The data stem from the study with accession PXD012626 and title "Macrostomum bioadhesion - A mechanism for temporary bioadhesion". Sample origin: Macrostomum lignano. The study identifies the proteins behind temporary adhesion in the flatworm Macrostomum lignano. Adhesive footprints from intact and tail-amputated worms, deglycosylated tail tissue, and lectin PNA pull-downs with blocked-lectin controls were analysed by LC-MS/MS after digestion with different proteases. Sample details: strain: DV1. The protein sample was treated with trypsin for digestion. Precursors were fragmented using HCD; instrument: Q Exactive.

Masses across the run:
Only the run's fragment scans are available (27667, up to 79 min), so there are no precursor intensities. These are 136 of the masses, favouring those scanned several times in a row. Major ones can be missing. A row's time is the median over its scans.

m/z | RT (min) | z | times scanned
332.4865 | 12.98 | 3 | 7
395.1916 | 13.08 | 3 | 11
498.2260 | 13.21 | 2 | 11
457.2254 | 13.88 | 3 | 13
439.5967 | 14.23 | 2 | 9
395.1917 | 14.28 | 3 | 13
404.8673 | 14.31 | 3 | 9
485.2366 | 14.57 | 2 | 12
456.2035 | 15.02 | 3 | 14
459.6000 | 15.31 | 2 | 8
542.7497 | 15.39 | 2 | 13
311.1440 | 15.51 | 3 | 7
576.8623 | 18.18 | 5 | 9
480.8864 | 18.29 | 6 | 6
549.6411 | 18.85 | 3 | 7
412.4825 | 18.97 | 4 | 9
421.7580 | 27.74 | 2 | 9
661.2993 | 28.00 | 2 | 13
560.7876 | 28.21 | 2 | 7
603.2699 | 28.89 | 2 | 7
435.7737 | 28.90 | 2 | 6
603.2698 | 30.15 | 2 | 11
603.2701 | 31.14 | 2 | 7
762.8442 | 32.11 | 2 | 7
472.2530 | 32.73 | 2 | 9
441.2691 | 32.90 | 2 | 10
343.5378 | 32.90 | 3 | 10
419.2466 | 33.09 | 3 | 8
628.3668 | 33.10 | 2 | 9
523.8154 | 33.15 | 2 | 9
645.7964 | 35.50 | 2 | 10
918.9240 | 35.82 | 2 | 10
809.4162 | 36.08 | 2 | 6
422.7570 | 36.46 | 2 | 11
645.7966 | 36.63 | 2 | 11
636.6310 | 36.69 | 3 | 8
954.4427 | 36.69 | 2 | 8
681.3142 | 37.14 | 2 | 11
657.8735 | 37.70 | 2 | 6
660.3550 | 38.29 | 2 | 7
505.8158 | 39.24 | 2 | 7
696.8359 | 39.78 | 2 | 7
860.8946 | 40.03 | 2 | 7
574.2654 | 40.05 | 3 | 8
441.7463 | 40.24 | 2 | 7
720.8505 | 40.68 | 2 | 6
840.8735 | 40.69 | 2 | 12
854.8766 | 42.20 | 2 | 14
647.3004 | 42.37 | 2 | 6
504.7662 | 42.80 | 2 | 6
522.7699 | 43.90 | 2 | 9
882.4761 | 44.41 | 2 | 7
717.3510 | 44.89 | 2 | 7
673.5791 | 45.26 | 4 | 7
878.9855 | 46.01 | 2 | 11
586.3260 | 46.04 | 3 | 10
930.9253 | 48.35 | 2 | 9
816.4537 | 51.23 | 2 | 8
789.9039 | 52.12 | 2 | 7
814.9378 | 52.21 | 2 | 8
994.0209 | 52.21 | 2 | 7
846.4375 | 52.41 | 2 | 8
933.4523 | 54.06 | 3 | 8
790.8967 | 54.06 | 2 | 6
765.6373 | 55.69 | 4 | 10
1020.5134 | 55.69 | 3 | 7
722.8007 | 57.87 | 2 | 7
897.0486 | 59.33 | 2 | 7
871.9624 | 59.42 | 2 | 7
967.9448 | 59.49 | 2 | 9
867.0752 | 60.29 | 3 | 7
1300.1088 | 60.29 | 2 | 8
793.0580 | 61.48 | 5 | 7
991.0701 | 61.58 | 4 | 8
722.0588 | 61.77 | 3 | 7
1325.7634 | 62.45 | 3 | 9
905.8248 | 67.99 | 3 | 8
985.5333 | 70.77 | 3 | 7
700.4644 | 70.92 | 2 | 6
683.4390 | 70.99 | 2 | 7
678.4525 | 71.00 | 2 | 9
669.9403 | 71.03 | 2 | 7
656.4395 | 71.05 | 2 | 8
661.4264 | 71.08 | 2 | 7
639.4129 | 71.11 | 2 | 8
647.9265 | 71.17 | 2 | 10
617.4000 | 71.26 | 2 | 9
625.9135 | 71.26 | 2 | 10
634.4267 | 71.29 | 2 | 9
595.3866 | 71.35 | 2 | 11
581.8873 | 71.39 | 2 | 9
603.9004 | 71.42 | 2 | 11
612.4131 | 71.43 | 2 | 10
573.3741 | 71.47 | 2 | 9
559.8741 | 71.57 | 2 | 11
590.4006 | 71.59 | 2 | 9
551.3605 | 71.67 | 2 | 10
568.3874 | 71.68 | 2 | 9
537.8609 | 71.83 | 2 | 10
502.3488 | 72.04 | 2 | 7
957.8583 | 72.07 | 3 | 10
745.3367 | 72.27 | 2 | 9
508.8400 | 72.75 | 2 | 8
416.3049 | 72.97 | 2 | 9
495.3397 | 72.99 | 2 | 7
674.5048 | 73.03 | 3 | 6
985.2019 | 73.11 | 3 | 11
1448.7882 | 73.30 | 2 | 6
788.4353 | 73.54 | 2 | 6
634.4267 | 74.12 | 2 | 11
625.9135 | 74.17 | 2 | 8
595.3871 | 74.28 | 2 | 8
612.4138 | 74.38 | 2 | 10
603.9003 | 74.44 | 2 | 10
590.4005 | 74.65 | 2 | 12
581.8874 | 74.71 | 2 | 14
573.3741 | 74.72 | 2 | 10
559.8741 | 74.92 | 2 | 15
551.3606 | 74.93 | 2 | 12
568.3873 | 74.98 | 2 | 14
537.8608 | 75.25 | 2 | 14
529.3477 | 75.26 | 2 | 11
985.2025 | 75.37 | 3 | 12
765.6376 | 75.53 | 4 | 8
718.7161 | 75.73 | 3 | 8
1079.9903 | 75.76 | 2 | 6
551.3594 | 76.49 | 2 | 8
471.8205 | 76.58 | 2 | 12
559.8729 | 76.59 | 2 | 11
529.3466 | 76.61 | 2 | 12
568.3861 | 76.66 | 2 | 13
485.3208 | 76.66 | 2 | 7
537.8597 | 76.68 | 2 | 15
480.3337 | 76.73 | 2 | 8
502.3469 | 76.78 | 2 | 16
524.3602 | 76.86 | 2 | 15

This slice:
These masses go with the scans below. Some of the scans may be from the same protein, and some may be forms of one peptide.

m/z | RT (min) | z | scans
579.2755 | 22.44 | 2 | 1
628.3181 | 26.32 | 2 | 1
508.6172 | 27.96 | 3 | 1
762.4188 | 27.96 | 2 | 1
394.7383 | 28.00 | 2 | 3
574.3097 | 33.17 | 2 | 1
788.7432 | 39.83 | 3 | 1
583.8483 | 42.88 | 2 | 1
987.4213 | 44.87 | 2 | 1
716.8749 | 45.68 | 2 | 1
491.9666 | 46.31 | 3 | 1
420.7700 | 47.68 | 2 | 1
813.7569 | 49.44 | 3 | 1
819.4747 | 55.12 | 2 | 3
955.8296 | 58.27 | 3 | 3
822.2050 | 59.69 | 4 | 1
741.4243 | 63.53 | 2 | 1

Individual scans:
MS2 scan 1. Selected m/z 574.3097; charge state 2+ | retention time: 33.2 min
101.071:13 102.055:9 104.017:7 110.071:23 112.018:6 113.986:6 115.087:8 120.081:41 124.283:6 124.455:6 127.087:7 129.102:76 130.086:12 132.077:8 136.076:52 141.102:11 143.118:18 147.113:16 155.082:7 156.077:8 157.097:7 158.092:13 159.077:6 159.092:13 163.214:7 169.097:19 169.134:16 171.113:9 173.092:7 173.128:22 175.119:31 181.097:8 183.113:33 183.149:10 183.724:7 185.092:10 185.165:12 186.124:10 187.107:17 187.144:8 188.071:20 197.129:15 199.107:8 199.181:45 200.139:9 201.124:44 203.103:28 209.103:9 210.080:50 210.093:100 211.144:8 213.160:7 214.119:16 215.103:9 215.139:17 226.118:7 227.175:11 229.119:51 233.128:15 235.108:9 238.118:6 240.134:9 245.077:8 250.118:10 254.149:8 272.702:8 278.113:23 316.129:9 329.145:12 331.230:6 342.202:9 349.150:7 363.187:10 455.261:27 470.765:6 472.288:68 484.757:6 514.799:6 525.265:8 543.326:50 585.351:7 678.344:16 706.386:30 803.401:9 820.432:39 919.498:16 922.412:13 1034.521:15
Leading candidate: IDVNYAPSIR
Conf.: very high
Peak identities: 472.29 (y4), 136.08 (immonium Y), 229.12 (b2), 543.33 (y5), 201.12 (a2), 820.43 (y7), 175.12 (y1), 706.39 (y6), 455.26 (y4-NH3), 919.50 (y8), 1034.52 (y9), 158.09 (y1-NH3), 329.15 (internal-DVN), 803.40 (y7-NH3), 349.15 (internal-NYA)

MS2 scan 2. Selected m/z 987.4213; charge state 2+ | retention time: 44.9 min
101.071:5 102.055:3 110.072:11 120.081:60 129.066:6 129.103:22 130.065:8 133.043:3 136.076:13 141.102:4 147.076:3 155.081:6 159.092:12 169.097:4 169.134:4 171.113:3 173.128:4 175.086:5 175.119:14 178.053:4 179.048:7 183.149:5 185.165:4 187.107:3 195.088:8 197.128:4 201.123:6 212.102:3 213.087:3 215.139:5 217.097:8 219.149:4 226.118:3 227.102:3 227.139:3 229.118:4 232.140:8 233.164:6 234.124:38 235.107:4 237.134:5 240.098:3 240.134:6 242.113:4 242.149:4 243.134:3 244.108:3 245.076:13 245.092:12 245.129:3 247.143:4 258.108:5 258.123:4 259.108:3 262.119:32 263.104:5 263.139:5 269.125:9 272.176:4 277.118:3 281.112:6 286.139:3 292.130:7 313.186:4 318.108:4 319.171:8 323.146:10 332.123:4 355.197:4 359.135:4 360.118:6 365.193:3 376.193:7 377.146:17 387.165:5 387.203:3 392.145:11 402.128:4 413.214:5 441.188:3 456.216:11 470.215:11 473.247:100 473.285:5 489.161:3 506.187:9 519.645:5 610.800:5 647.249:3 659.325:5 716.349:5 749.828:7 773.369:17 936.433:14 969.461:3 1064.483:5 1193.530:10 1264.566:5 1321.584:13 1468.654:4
Leading candidate: NFDEFGAEQYGGWPGSGR
Conf.: very high
Peak identities: 473.25 (y5), 120.08 (immonium F), 234.12 (a2), 262.12 (b2), 773.37 (y8), 377.15 (b3), 936.43 (y9), 175.12 (y1), 1321.58 (y13), 245.08 (internal-DE), 136.08 (immonium Y), 245.09 (b2-NH3), 159.09 (immonium W), 392.15 (internal-FDE), 456.22 (y5-NH3), 1193.53 (y11), 506.19 (b4), 232.14 (y2), 319.17 (y3), 292.13 (internal-QY), 376.19 (y4), 129.07 (internal-GA), 360.12 (b3-NH3), 155.08 (internal-PG), 101.07 (immonium Q), 1064.48 (y10), 258.11 (internal-EQ), 1264.57 (y12), 716.35 (y7), 659.33 (y6), 263.10 (internal-FD), 359.14 (b3-H2O), 235.11 (internal-FD-CO), 242.11 (internal-PGS), 1468.65 (y14), 240.10 (internal-EQ-H2O), 102.06 (immonium E), 489.16 (b4-NH3), 244.11 (b2-H2O), 259.11 (internal-EF-H2O), 277.12 (internal-EF)

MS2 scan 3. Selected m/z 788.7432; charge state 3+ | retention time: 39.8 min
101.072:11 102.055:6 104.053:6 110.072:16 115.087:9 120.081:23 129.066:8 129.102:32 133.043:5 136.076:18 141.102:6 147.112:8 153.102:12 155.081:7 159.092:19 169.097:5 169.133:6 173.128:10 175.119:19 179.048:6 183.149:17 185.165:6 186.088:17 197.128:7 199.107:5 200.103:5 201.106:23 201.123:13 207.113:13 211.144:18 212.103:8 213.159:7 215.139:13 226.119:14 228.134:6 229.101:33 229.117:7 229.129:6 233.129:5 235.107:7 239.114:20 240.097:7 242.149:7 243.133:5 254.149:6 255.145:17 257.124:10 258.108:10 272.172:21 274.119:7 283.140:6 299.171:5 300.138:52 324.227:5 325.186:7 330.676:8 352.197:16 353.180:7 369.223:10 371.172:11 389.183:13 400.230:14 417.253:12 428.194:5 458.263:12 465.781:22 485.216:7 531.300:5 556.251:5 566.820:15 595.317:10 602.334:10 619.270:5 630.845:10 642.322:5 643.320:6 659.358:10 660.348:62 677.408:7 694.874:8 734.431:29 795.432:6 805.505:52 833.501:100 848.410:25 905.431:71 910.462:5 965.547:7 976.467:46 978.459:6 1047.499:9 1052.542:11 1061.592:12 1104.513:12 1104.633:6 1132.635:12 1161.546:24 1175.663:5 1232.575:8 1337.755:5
Leading candidate: RGLGPPVGVPMAAGGAAGGMPYGAPR
Conf.: very high
Peak identities: 833.50 (b9), 905.43 (y9), 660.35 (y6), 805.51 (a9), 300.14 (internal-PMA), 976.47 (y10), 229.10 (internal-PM), 734.43 (b8), 848.41 (y8), 1161.55 (y13), 201.11 (internal-PM-CO), 465.78 (b10++), 272.17 (y2), 175.12 (y1), 136.08 (immonium Y), 186.09 (internal-AGG), 255.15 (y2-NH3), 566.82 (b12++), 226.12 (internal-GAP), 400.23 (y4), 389.18 (internal-PYGA), 1104.51 (y12), 1061.59 (b11), 417.25 (b9++), 1132.64 (b12), 371.17 (internal-PMAA), 101.07 (internal-AG-CO), 257.12 (internal-AAGG), 659.36 (b15++), 630.85 (b14++), 602.33 (b13++), 1047.50 (y11), 129.07 (internal-AG), 330.68 (y6++), 694.87 (b16++), 1232.58 (y14), 155.08 (internal-GP), 197.13 (internal-PV), 677.41 (b7), 485.22 (internal-PMAAGG), 325.19 (internal-GLGP), 104.05 (immonium M), 169.13 (internal-PV-CO), 228.13 (internal-GLG), 643.32 (y6-NH3), 141.10 (internal-AP-CO), 1104.63 (a12), 254.15 (internal-PVG), 200.10 (internal-AAG), 531.30 (b11++), 169.10 (internal-AP), 428.19 (internal-PMAAG)

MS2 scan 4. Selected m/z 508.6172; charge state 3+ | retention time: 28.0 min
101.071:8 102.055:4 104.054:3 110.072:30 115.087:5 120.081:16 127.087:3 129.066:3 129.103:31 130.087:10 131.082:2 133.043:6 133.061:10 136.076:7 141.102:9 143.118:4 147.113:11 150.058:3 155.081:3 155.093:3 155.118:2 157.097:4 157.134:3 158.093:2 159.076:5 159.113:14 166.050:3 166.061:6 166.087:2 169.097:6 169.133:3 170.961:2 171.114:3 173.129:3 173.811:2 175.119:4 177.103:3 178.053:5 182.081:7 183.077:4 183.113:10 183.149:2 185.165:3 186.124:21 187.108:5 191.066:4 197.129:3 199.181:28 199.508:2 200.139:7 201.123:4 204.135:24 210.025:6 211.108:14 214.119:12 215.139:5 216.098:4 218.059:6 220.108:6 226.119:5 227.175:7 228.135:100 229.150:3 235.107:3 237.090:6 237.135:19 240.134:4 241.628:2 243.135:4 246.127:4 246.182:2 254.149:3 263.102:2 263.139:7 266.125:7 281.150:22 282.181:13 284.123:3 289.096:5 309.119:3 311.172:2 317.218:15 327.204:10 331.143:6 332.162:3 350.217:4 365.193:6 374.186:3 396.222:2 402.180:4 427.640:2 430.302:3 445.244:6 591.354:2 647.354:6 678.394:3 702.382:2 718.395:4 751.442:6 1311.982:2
Leading candidate: LLVHQSQAGC[+57.0215]IIGK
Conf.: very high
Peak identities: 129.10 (y1-H2O), 110.07 (immonium H), 199.18 (a2), 204.14 (y2), 186.12 (y2-H2O), 317.22 (y3), 159.11 (y3++), 147.11 (y1), 130.09 (y1-NH3), 101.07 (immonium Q), 227.18 (b2), 647.35 (y6), 365.19 (internal-VHQ), 331.14 (internal-GC[+57.0215]I), 133.04 (immonium C(cam)), 187.11 (y2-NH3), 289.10 (internal-AGC[+57.0215]), 402.18 (internal-AGC[+57.0215]I), 718.40 (y7), 350.22 (internal-LVH), 430.30 (y4), 678.39 (b6)

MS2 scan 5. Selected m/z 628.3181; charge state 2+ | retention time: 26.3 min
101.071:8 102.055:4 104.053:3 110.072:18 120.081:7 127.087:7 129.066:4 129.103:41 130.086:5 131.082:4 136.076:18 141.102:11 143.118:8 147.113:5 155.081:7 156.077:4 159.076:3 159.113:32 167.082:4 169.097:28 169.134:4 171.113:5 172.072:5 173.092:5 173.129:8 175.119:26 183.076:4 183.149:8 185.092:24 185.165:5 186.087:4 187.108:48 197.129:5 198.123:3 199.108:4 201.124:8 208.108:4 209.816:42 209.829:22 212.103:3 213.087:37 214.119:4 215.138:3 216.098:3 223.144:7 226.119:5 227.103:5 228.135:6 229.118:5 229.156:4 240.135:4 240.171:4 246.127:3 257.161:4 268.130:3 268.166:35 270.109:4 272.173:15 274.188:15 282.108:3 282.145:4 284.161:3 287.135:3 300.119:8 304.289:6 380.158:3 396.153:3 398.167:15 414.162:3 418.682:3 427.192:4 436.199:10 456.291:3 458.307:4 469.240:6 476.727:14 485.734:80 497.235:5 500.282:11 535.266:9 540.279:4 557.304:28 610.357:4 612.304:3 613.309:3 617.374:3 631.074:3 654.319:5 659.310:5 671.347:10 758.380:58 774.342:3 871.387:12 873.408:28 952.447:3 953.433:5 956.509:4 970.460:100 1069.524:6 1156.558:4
Leading candidate: VSVPDSNGPERV
Conf.: very high
Peak identities: 970.46 (y9), 485.73 (y9++), 758.38 (y7), 187.11 (b2), 213.09 (internal-PD), 268.17 (b3-H2O), 159.11 (a2), 873.41 (y8), 557.30 (y5), 169.10 (b2-H2O), 185.09 (internal-PD-CO), 398.17 (internal-NGPE), 274.19 (y2), 476.73 (y9-H2O++), 500.28 (y4), 671.35 (y6), 535.27 (y10++), 300.12 (internal-PDS), 155.08 (internal-GP), 127.09 (internal-GP-CO), 1069.52 (y10), 953.43 (y9-NH3), 654.32 (y6-NH3), 197.13 (internal-VP), 227.10 (internal-PE), 172.07 (internal-NG), 169.13 (internal-VP-CO), 102.06 (immonium E), 1156.56 (y11), 199.11 (internal-PE-CO), 257.16 (y2-NH3), 540.28 (y5-NH3), 952.45 (y9-H2O), 282.11 (internal-PDS-H2O), 414.16 (internal-PDSN), 284.16 (internal-SVP)

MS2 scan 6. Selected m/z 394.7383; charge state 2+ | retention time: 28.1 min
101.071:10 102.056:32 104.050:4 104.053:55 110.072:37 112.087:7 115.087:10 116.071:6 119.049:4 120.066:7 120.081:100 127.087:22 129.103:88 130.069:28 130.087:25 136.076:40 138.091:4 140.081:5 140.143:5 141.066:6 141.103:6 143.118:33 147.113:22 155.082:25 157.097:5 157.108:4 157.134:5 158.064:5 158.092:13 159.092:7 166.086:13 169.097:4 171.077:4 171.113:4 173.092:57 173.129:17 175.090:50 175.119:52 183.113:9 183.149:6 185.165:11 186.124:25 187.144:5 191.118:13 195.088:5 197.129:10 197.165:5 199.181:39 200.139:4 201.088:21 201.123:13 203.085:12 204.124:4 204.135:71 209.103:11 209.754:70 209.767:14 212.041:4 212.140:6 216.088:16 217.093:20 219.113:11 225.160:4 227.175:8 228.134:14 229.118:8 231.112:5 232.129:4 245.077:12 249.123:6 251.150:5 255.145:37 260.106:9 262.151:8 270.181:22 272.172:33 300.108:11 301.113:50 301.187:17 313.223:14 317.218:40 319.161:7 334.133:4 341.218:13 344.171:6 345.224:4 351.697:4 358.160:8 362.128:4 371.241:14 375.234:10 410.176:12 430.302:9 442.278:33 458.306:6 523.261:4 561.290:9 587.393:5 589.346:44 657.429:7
Leading candidate: MAGVIIGK
Conf.: very high
Peak identities: 129.10 (y1-H2O), 204.14 (y2), 104.05 (immonium M), 175.09 (a2), 317.22 (y3), 130.09 (y1-NH3), 186.12 (y2-H2O), 147.11 (y1), 203.09 (b2), 260.11 (b3), 430.30 (y4), 657.43 (y7)

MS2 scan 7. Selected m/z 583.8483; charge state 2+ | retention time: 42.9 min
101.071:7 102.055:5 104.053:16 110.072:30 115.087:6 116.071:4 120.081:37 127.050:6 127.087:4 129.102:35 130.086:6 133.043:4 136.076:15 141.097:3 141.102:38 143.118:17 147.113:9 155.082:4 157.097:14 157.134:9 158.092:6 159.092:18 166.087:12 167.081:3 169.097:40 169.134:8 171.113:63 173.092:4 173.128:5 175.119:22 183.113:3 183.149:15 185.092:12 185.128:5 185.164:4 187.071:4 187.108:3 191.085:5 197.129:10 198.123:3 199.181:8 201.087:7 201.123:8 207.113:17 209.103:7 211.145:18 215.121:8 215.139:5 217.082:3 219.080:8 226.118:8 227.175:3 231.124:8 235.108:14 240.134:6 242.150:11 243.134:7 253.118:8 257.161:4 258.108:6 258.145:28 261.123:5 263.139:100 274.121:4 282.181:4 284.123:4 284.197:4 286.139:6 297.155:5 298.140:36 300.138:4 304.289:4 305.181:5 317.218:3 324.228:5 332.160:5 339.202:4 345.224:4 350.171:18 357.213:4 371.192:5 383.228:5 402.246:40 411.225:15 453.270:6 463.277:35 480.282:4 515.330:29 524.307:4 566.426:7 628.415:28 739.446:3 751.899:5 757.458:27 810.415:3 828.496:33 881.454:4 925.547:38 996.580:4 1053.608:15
Leading candidate: IGAPAELLGAVR
Conf.: very high
Peak identities: 171.11 (b2), 402.25 (y4), 925.55 (y9), 298.14 (internal-PAE), 463.28 (y9++), 828.50 (y8), 515.33 (y5), 628.42 (y6), 757.46 (y7), 175.12 (y1), 143.12 (a2), 411.23 (internal-PAEL), 1053.61 (y11), 242.15 (b3), 226.12 (internal-GAP), 158.09 (y1-NH3), 240.13 (internal-APA), 102.06 (immonium E), 297.16 (internal-GAPA), 339.20 (b4), 524.31 (internal-PAELL), 345.22 (y3), 257.16 (y2-NH3), 996.58 (y10), 284.20 (internal-LLG), 739.45 (y7-H2O)

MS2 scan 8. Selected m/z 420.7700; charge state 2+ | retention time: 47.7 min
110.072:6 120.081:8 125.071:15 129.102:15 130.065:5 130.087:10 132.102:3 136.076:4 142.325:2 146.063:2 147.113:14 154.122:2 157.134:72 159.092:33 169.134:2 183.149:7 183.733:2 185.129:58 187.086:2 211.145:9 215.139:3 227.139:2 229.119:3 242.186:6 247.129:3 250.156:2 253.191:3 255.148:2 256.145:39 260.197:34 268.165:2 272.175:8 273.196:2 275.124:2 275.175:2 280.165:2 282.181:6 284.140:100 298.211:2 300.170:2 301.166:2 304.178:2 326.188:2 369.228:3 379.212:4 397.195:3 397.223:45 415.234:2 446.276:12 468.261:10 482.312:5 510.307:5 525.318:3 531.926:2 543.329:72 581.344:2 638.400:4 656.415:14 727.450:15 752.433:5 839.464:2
Leading candidate: IALPWIK
Conf.: very high
Peak identities: 284.14 (internal-PW), 157.13 (a2), 543.33 (y4), 185.13 (b2), 397.22 (internal-LPW), 256.15 (internal-PW-CO), 260.20 (y2), 159.09 (immonium W), 129.10 (y1-H2O), 727.45 (y6), 147.11 (y1), 656.42 (y5), 446.28 (y3), 468.26 (internal-ALPW), 130.09 (y1-NH3), 211.15 (internal-LP), 272.18 (internal-WI-CO), 183.15 (internal-LP-CO), 282.18 (internal-ALP), 242.19 (y2-H2O), 510.31 (internal-LPWI), 525.32 (y4-H2O), 581.34 (b5), 298.21 (b3), 300.17 (internal-WI)

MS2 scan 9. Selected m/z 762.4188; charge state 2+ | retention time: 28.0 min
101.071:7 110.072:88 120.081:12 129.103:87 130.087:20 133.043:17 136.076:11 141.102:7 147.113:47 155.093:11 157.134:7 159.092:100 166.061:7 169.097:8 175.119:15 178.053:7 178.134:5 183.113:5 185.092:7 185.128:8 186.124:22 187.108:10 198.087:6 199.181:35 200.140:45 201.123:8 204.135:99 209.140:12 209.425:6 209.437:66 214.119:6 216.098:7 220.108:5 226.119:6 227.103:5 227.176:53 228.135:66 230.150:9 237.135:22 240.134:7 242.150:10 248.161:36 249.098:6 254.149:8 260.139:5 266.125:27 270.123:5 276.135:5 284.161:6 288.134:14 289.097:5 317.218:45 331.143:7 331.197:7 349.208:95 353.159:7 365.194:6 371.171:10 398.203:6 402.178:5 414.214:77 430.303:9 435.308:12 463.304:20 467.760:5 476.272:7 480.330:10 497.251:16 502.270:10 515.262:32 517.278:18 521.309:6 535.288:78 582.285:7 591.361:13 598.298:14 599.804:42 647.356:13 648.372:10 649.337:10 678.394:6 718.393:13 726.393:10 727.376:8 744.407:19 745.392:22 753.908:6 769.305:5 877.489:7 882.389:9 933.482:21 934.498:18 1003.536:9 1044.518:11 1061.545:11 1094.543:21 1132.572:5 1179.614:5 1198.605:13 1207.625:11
The same neutral mass as scan 4, at another charge and at about the same time. Recurring here: scan 4's b2, b6, y1, y2, y3, y4, y6 and y7.
Leading candidate: LLVHQSQAGC[+57.0215]IIGK
Conf.: very high
Peak identities: 204.14 (y2), 110.07 (immonium H), 129.10 (y1-H2O), 227.18 (b2), 147.11 (y1), 317.22 (y3), 599.80 (y11++), 199.18 (a2), 186.12 (y2-H2O), 933.48 (y9), 1094.54 (b10), 463.30 (b4), 130.09 (y1-NH3), 133.04 (immonium C(cam)), 718.39 (y7), 591.36 (b5), 1198.61 (y11), 647.36 (y6), 435.31 (a4), 1207.63 (b11), 1044.52 (y10-NH3), 1061.55 (y10), 187.11 (y2-NH3), 649.34 (y12++), 430.30 (y4), 353.16 (internal-HQS), 101.07 (immonium Q), 877.49 (b8), 331.14 (internal-GC[+57.0215]I), 365.19 (internal-VHQ), 678.39 (b6), 753.91 (p-NH3++), 289.10 (internal-AGC[+57.0215]), 467.76 (b9++), 402.18 (internal-AGC[+57.0215]I)

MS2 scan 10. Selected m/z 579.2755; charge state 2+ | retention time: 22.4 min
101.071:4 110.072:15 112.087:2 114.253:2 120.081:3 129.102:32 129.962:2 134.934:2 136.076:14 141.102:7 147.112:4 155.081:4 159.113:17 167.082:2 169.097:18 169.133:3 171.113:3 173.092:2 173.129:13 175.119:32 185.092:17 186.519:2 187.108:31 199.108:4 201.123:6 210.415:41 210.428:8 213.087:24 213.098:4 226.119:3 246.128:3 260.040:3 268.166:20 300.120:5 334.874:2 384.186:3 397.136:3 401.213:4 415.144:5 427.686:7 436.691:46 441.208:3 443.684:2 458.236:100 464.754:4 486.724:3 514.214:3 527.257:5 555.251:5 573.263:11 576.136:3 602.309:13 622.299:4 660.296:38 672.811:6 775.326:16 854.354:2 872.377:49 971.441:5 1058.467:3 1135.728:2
Against scan 5, the neutral mass is about 98.09 Da lighter. Recurring here: scan 5's b2. Shifted by that mass, divided by the ion's charge: scan 5's y6 to 573.26 (y5 here), y7 to 660.30 (y6 here), y8 to 775.33 (y7 here), y9 to 872.38 (y8 here), y9++ to 436.69 (y8++ here).
Leading candidate: VSVPDSN[+0.9840]GPER
Conf.: very high
Peak identities: 458.24 (y4), 872.38 (y8), 436.69 (y8++), 660.30 (y6), 175.12 (y1), 187.11 (b2), 213.09 (internal-PD), 268.17 (b3-H2O), 169.10 (b2-H2O), 159.11 (a2), 185.09 (internal-PD-CO), 775.33 (y7), 573.26 (y5), 427.69 (y8-H2O++), 555.25 (y5-H2O), 971.44 (y9), 300.12 (internal-PDS), 415.14 (internal-PDSN[+0.9840]), 401.21 (y3), 155.08 (internal-GP), 384.19 (y3-NH3), 441.21 (y4-NH3), 1058.47 (y10), 112.09 (immonium R-NH3)

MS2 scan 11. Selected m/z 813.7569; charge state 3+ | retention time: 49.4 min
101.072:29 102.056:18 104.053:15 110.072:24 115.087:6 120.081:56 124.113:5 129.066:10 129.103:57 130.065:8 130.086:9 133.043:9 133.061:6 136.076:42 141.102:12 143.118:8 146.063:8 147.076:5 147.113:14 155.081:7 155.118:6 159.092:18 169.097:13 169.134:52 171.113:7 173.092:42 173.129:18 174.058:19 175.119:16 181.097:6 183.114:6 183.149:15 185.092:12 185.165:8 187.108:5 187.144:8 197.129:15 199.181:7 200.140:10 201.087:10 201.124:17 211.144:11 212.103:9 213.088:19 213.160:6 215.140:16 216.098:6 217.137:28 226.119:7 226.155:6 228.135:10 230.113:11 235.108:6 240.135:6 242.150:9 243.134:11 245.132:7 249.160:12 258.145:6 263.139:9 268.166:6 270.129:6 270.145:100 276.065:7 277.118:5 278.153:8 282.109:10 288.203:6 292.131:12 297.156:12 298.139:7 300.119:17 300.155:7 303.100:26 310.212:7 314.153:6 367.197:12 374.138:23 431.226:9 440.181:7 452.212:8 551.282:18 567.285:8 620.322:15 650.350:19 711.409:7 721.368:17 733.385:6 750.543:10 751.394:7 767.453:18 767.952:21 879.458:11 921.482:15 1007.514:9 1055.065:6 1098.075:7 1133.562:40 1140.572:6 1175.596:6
Leading candidate: VPAGPEVTQQVSIPDSLTGSIMGR
Conf.: very high
Peak identities: 169.13 (a2), 1133.56 (y11), 101.07 (immonium Q), 650.35 (b7), 102.06 (immonium E), 551.28 (b6), 721.37 (y7), 175.12 (y1), 197.13 (b2), 921.48 (y9), 620.32 (y6), 104.05 (immonium M), 879.46 (b9), 1007.51 (b10), 567.29 (y11++), 751.39 (b8), 733.39 (b8-H2O), 1175.60 (b12-H2O), 268.17 (b3)

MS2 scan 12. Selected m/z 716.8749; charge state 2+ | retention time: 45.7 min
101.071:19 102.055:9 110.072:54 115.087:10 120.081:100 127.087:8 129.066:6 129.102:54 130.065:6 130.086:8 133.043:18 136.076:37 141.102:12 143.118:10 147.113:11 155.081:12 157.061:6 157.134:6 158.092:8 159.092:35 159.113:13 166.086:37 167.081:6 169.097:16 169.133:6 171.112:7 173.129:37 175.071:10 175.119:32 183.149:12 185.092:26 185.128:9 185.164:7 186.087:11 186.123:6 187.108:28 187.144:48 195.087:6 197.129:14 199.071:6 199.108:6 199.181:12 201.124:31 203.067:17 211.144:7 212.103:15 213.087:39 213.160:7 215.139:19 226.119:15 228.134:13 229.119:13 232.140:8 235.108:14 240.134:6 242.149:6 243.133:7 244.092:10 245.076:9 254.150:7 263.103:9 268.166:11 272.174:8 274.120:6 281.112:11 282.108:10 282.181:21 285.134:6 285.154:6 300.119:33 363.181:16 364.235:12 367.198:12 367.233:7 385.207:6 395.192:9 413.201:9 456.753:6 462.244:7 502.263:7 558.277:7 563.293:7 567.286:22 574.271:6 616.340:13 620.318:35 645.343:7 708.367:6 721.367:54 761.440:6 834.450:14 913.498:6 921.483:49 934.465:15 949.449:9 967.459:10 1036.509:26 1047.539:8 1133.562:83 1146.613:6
Compared with scan 11, this peptide measures about 1006.51 Da lighter. Shared peaks include that scan's y1, y6, y7, y9, y11 and y11++.
Leading candidate: VSIPDSLTGSIMGR
Conf.: very high
Peak identities: 1133.56 (y11), 721.37 (y7), 921.48 (y9), 620.32 (y6), 300.12 (internal-PDS), 175.12 (y1), 187.11 (b2), 1036.51 (y10), 567.29 (y11++), 282.18 (b3-H2O), 363.18 (y3), 169.10 (b2-H2O), 834.45 (y8), 159.11 (a2), 282.11 (internal-PDS-H2O), 413.20 (internal-SIPD), 232.14 (y2), 158.09 (y1-NH3), 558.28 (y11-H2O++), 563.29 (y5), 708.37 (p-NH3++)

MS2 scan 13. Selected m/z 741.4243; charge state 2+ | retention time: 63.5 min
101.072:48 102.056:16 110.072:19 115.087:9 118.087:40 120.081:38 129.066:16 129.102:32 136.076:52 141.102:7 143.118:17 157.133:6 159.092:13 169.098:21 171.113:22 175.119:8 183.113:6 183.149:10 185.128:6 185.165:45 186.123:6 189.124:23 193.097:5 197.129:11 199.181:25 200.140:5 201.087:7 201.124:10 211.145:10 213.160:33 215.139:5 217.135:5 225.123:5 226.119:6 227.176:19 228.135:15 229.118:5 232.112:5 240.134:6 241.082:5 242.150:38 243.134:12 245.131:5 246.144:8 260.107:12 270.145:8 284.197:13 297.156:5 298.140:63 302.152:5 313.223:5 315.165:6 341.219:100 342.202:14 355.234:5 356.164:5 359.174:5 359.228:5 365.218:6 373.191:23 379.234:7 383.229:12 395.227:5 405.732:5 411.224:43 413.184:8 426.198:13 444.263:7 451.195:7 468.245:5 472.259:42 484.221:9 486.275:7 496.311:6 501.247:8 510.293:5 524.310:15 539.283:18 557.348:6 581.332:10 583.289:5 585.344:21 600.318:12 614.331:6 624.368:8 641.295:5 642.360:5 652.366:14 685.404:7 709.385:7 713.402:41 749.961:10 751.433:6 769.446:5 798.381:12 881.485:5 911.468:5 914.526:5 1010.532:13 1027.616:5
Leading candidate: VIQMIGAPAELLGAV
Conf.: very high
Peak identities: 341.22 (b3), 298.14 (internal-PAE), 101.07 (immonium Q), 185.17 (a2), 411.22 (internal-PAEL), 472.26 (b4), 713.40 (b7), 118.09 (y1), 242.15 (internal-IGA), 213.16 (b2), 189.12 (y2), 373.19 (internal-IQM), 171.11 (y2-H2O), 585.34 (b5), 102.06 (immonium E), 228.14 (y3-H2O), 524.31 (internal-PAELL), 1010.53 (b10), 284.20 (internal-LLG), 581.33 (internal-PAELLG), 246.14 (y3), 486.28 (internal-IQMI), 444.26 (a4), 685.40 (a7), 557.35 (a5), 240.13 (internal-APA), 226.12 (internal-GAP), 751.43 (y8-H2O), 359.23 (y4), 313.22 (a3), 297.16 (internal-GAPA), 302.15 (internal-MIG), 769.45 (y8), 642.36 (b6), 355.23 (internal-LLGA), 881.49 (b9)

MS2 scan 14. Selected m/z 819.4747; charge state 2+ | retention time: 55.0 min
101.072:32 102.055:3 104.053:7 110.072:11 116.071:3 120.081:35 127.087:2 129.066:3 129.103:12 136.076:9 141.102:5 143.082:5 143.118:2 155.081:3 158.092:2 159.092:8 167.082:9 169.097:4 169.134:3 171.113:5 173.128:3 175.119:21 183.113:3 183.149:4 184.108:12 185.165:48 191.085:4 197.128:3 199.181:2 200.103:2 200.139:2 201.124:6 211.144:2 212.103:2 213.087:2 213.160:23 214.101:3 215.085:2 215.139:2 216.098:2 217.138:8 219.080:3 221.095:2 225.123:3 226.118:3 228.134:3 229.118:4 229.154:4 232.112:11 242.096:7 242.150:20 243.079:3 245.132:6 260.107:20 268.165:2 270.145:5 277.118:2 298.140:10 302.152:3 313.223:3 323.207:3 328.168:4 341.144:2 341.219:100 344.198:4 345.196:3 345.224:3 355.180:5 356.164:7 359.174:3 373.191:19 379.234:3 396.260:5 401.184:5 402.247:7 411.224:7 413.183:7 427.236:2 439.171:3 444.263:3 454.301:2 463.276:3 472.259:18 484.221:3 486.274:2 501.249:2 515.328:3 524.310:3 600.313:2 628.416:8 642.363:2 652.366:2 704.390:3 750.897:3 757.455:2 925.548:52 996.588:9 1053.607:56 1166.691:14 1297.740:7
Against scan 13, this peptide measures about 156.10 Da heavier. Shared peaks include that scan's b2, b3, b4 and b6. Shifted by that mass: scan 13's y2 to 345.22 (y3 here), y3 to 402.25 (y4 here), y4 to 515.33 (y5 here), y8 to 925.55 (y9 here).
Leading candidate: VIQMIGAPAELLGAVR
Conf.: very high
Peak identities: 341.22 (b3), 1053.61 (y11), 925.55 (y9), 185.17 (a2), 101.07 (immonium Q), 213.16 (b2), 175.12 (y1), 260.11 (internal-QM), 242.15 (internal-IQ), 373.19 (internal-IQM), 472.26 (b4), 1166.69 (y12), 232.11 (internal-QM-CO), 298.14 (internal-PAE), 996.59 (y10), 217.14 (internal-MI-CO), 628.42 (y6), 1297.74 (y13), 104.05 (immonium M), 402.25 (y4), 411.22 (internal-PAEL), 245.13 (internal-MI), 141.10 (internal-AP-CO), 171.11 (internal-IG), 169.10 (internal-AP), 323.21 (b3-H2O), 313.22 (a3), 463.28 (y9++), 226.12 (internal-GAP), 515.33 (y5), 228.13 (internal-GAV), 102.06 (immonium E), 129.07 (internal-GA), 302.15 (internal-MIG), 704.39 (y14-H2O++), 345.22 (y3), 524.31 (internal-PAELL), 444.26 (a4), 143.12 (internal-IG-CO), 486.27 (internal-IQMI), 757.46 (y7), 158.09 (y1-NH3), 642.36 (b6)

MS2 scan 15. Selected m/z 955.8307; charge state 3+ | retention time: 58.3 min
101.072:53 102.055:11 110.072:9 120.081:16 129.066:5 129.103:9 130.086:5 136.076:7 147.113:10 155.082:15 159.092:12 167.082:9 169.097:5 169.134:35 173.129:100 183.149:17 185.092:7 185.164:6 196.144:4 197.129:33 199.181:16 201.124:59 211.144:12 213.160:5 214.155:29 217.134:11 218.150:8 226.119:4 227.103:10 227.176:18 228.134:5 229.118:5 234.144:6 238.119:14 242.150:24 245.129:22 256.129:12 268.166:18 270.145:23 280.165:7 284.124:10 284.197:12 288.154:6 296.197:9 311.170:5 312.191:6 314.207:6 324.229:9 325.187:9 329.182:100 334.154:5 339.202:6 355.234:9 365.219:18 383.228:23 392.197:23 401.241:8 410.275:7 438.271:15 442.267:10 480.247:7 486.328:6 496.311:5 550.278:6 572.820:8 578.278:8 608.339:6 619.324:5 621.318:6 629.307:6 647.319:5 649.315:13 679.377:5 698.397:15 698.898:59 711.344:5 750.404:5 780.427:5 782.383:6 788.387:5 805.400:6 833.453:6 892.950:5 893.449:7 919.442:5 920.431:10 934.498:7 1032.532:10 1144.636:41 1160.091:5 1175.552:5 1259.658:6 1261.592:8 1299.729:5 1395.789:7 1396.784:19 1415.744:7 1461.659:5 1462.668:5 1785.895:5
Leading candidate: no reliable match

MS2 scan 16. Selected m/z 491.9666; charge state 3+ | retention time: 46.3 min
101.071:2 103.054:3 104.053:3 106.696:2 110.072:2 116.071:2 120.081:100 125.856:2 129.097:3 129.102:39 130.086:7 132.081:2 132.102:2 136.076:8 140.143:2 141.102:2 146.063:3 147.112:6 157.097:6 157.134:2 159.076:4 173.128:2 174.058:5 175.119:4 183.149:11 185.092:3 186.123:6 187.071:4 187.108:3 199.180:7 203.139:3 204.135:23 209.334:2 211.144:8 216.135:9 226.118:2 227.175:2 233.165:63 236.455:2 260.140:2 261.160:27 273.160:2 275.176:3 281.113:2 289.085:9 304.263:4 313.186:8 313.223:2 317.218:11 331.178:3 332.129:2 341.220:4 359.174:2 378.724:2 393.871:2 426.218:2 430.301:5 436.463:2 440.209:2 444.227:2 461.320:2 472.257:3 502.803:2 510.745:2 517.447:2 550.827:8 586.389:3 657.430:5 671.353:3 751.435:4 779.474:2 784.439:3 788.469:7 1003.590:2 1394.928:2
Compared with scan 6, the neutral mass is about 685.42 Da heavier. Shared peaks include that scan's y1, y2, y3, y4 and y7.
Leading candidate: FLIPSKMAGVIIGK
Conf.: very high
Peak identities: 120.08 (immonium F), 233.17 (a2), 129.10 (y1-H2O), 261.16 (b2), 204.14 (y2), 317.22 (y3), 183.15 (internal-IP-CO), 216.14 (internal-SK), 550.83 (y11++), 313.19 (internal-PSK), 211.14 (internal-IP), 130.09 (y1-NH3), 788.47 (y8), 199.18 (internal-LI-CO), 186.12 (y2-H2O), 147.11 (y1), 157.10 (internal-GV), 657.43 (y7), 430.30 (y4), 341.22 (internal-AGVI), 185.09 (internal-PS), 104.05 (immonium M), 586.39 (y6), 331.18 (internal-KMA), 187.11 (y2-NH3), 1003.59 (y10), 359.17 (internal-MAGV), 227.18 (internal-LI), 260.14 (internal-KM), 444.23 (internal-PSKM)

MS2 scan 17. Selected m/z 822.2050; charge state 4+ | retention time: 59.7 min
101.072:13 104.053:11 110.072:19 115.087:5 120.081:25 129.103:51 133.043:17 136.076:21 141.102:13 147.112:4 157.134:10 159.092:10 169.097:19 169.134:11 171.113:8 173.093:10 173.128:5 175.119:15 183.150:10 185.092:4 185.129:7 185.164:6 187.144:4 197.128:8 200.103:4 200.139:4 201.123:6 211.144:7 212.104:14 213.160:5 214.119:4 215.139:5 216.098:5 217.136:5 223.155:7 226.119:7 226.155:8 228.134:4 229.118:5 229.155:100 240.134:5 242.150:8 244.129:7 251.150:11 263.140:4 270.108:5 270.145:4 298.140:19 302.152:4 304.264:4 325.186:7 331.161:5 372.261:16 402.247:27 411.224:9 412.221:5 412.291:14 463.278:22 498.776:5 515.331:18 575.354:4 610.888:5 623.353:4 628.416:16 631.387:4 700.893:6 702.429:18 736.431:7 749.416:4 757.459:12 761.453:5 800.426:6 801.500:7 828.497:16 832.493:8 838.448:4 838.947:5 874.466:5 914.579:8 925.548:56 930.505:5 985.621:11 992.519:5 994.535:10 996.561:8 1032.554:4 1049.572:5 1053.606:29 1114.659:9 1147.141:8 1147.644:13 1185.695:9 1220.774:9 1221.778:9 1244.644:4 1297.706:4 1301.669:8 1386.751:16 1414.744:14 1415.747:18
Leading candidate: ALKVYSVAC[+57.0215]PVSTDRVIQMIGAPAELLGAVR at M+1
Conf.: very high
Peak identities: 925.55 (y9), 1053.61 (y11), 402.25 (y4), 463.28 (y9++), 136.08 (immonium Y), 298.14 (internal-PAE), 515.33 (y5), 133.04 (immonium C(cam)), 628.42 (y6), 828.50 (y8), 175.12 (y1), 412.29 (b4), 1147.64 (y22++ M+1), 101.07 (immonium Q), 757.46 (y7), 104.05 (immonium M), 157.13 (a2), 994.54 (b18++), 411.22 (internal-PAEL), 242.15 (internal-IGA), 996.56 (y19-H2O++), 1147.14 (y22++), 832.49 (b8), 226.12 (internal-GAP), 185.13 (b2), 992.52 (b9), 761.45 (b7), 930.51 (b17++), 240.13 (internal-APA), 575.35 (b5), 228.13 (internal-GAV), 302.15 (internal-MIG)

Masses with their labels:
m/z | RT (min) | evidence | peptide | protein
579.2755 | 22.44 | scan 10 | VSVPDSN[+0.9840]GPER | Uncharacterized protein (A0A267F072)
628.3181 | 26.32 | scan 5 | VSVPDSNGPERV | Uncharacterized protein (A0A267F072)
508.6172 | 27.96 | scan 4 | LLVHQSQAGC[+57.0215]IIGK | Uncharacterized protein (A0A267F072)
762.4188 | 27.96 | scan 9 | LLVHQSQAGC[+57.0215]IIGK | Uncharacterized protein (A0A267F072)
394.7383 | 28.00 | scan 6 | MAGVIIGK | Uncharacterized protein (A0A267F072)
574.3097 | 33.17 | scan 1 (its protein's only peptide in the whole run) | IDVNYAPSIR | Uncharacterized protein (A0A267F1H4) (rests on one peptide)
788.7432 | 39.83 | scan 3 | RGLGPPVGVPMAAGGAAGGMPYGAPR | Uncharacterized protein (A0A267F072)
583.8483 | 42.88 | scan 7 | IGAPAELLGAVR | Uncharacterized protein (A0A267F072)
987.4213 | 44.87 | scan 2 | NFDEFGAEQYGGWPGSGR | Uncharacterized protein (A0A267F072)
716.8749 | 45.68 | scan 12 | VSIPDSLTGSIMGR | Uncharacterized protein (A0A267F072)
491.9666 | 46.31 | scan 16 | FLIPSKMAGVIIGK | Uncharacterized protein (A0A267F072)
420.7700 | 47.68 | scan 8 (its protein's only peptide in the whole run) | IALPWIK | EGF-like domain-containing protein (A0A1I8HEF0) (rests on one peptide)
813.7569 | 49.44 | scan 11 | VPAGPEVTQQVSIPDSLTGSIMGR | Uncharacterized protein (A0A267F072)
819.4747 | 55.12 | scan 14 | VIQMIGAPAELLGAVR | Uncharacterized protein (A0A267F072)
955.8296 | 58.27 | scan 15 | not assigned | -
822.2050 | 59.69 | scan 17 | ALKVYSVAC[+57.0215]PVSTDRVIQMIGAPAELLGAVR at M+1 | Uncharacterized protein (A0A267F072)
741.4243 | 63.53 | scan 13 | VIQMIGAPAELLGAV | Uncharacterized protein (A0A267F072)

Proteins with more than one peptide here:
- Scans 2, 3, 4, 5, 6, 7, 9, 10, 11, 12, 13, 14, 16 and 17: 13 peptides of Uncharacterized protein (BOX15_Mlig028343g3, A0A267F072). These scans cover residues 40-53, 69-80, 132-145, 161-191, 213-230, 281-306 and 310-333 of its 389 residues.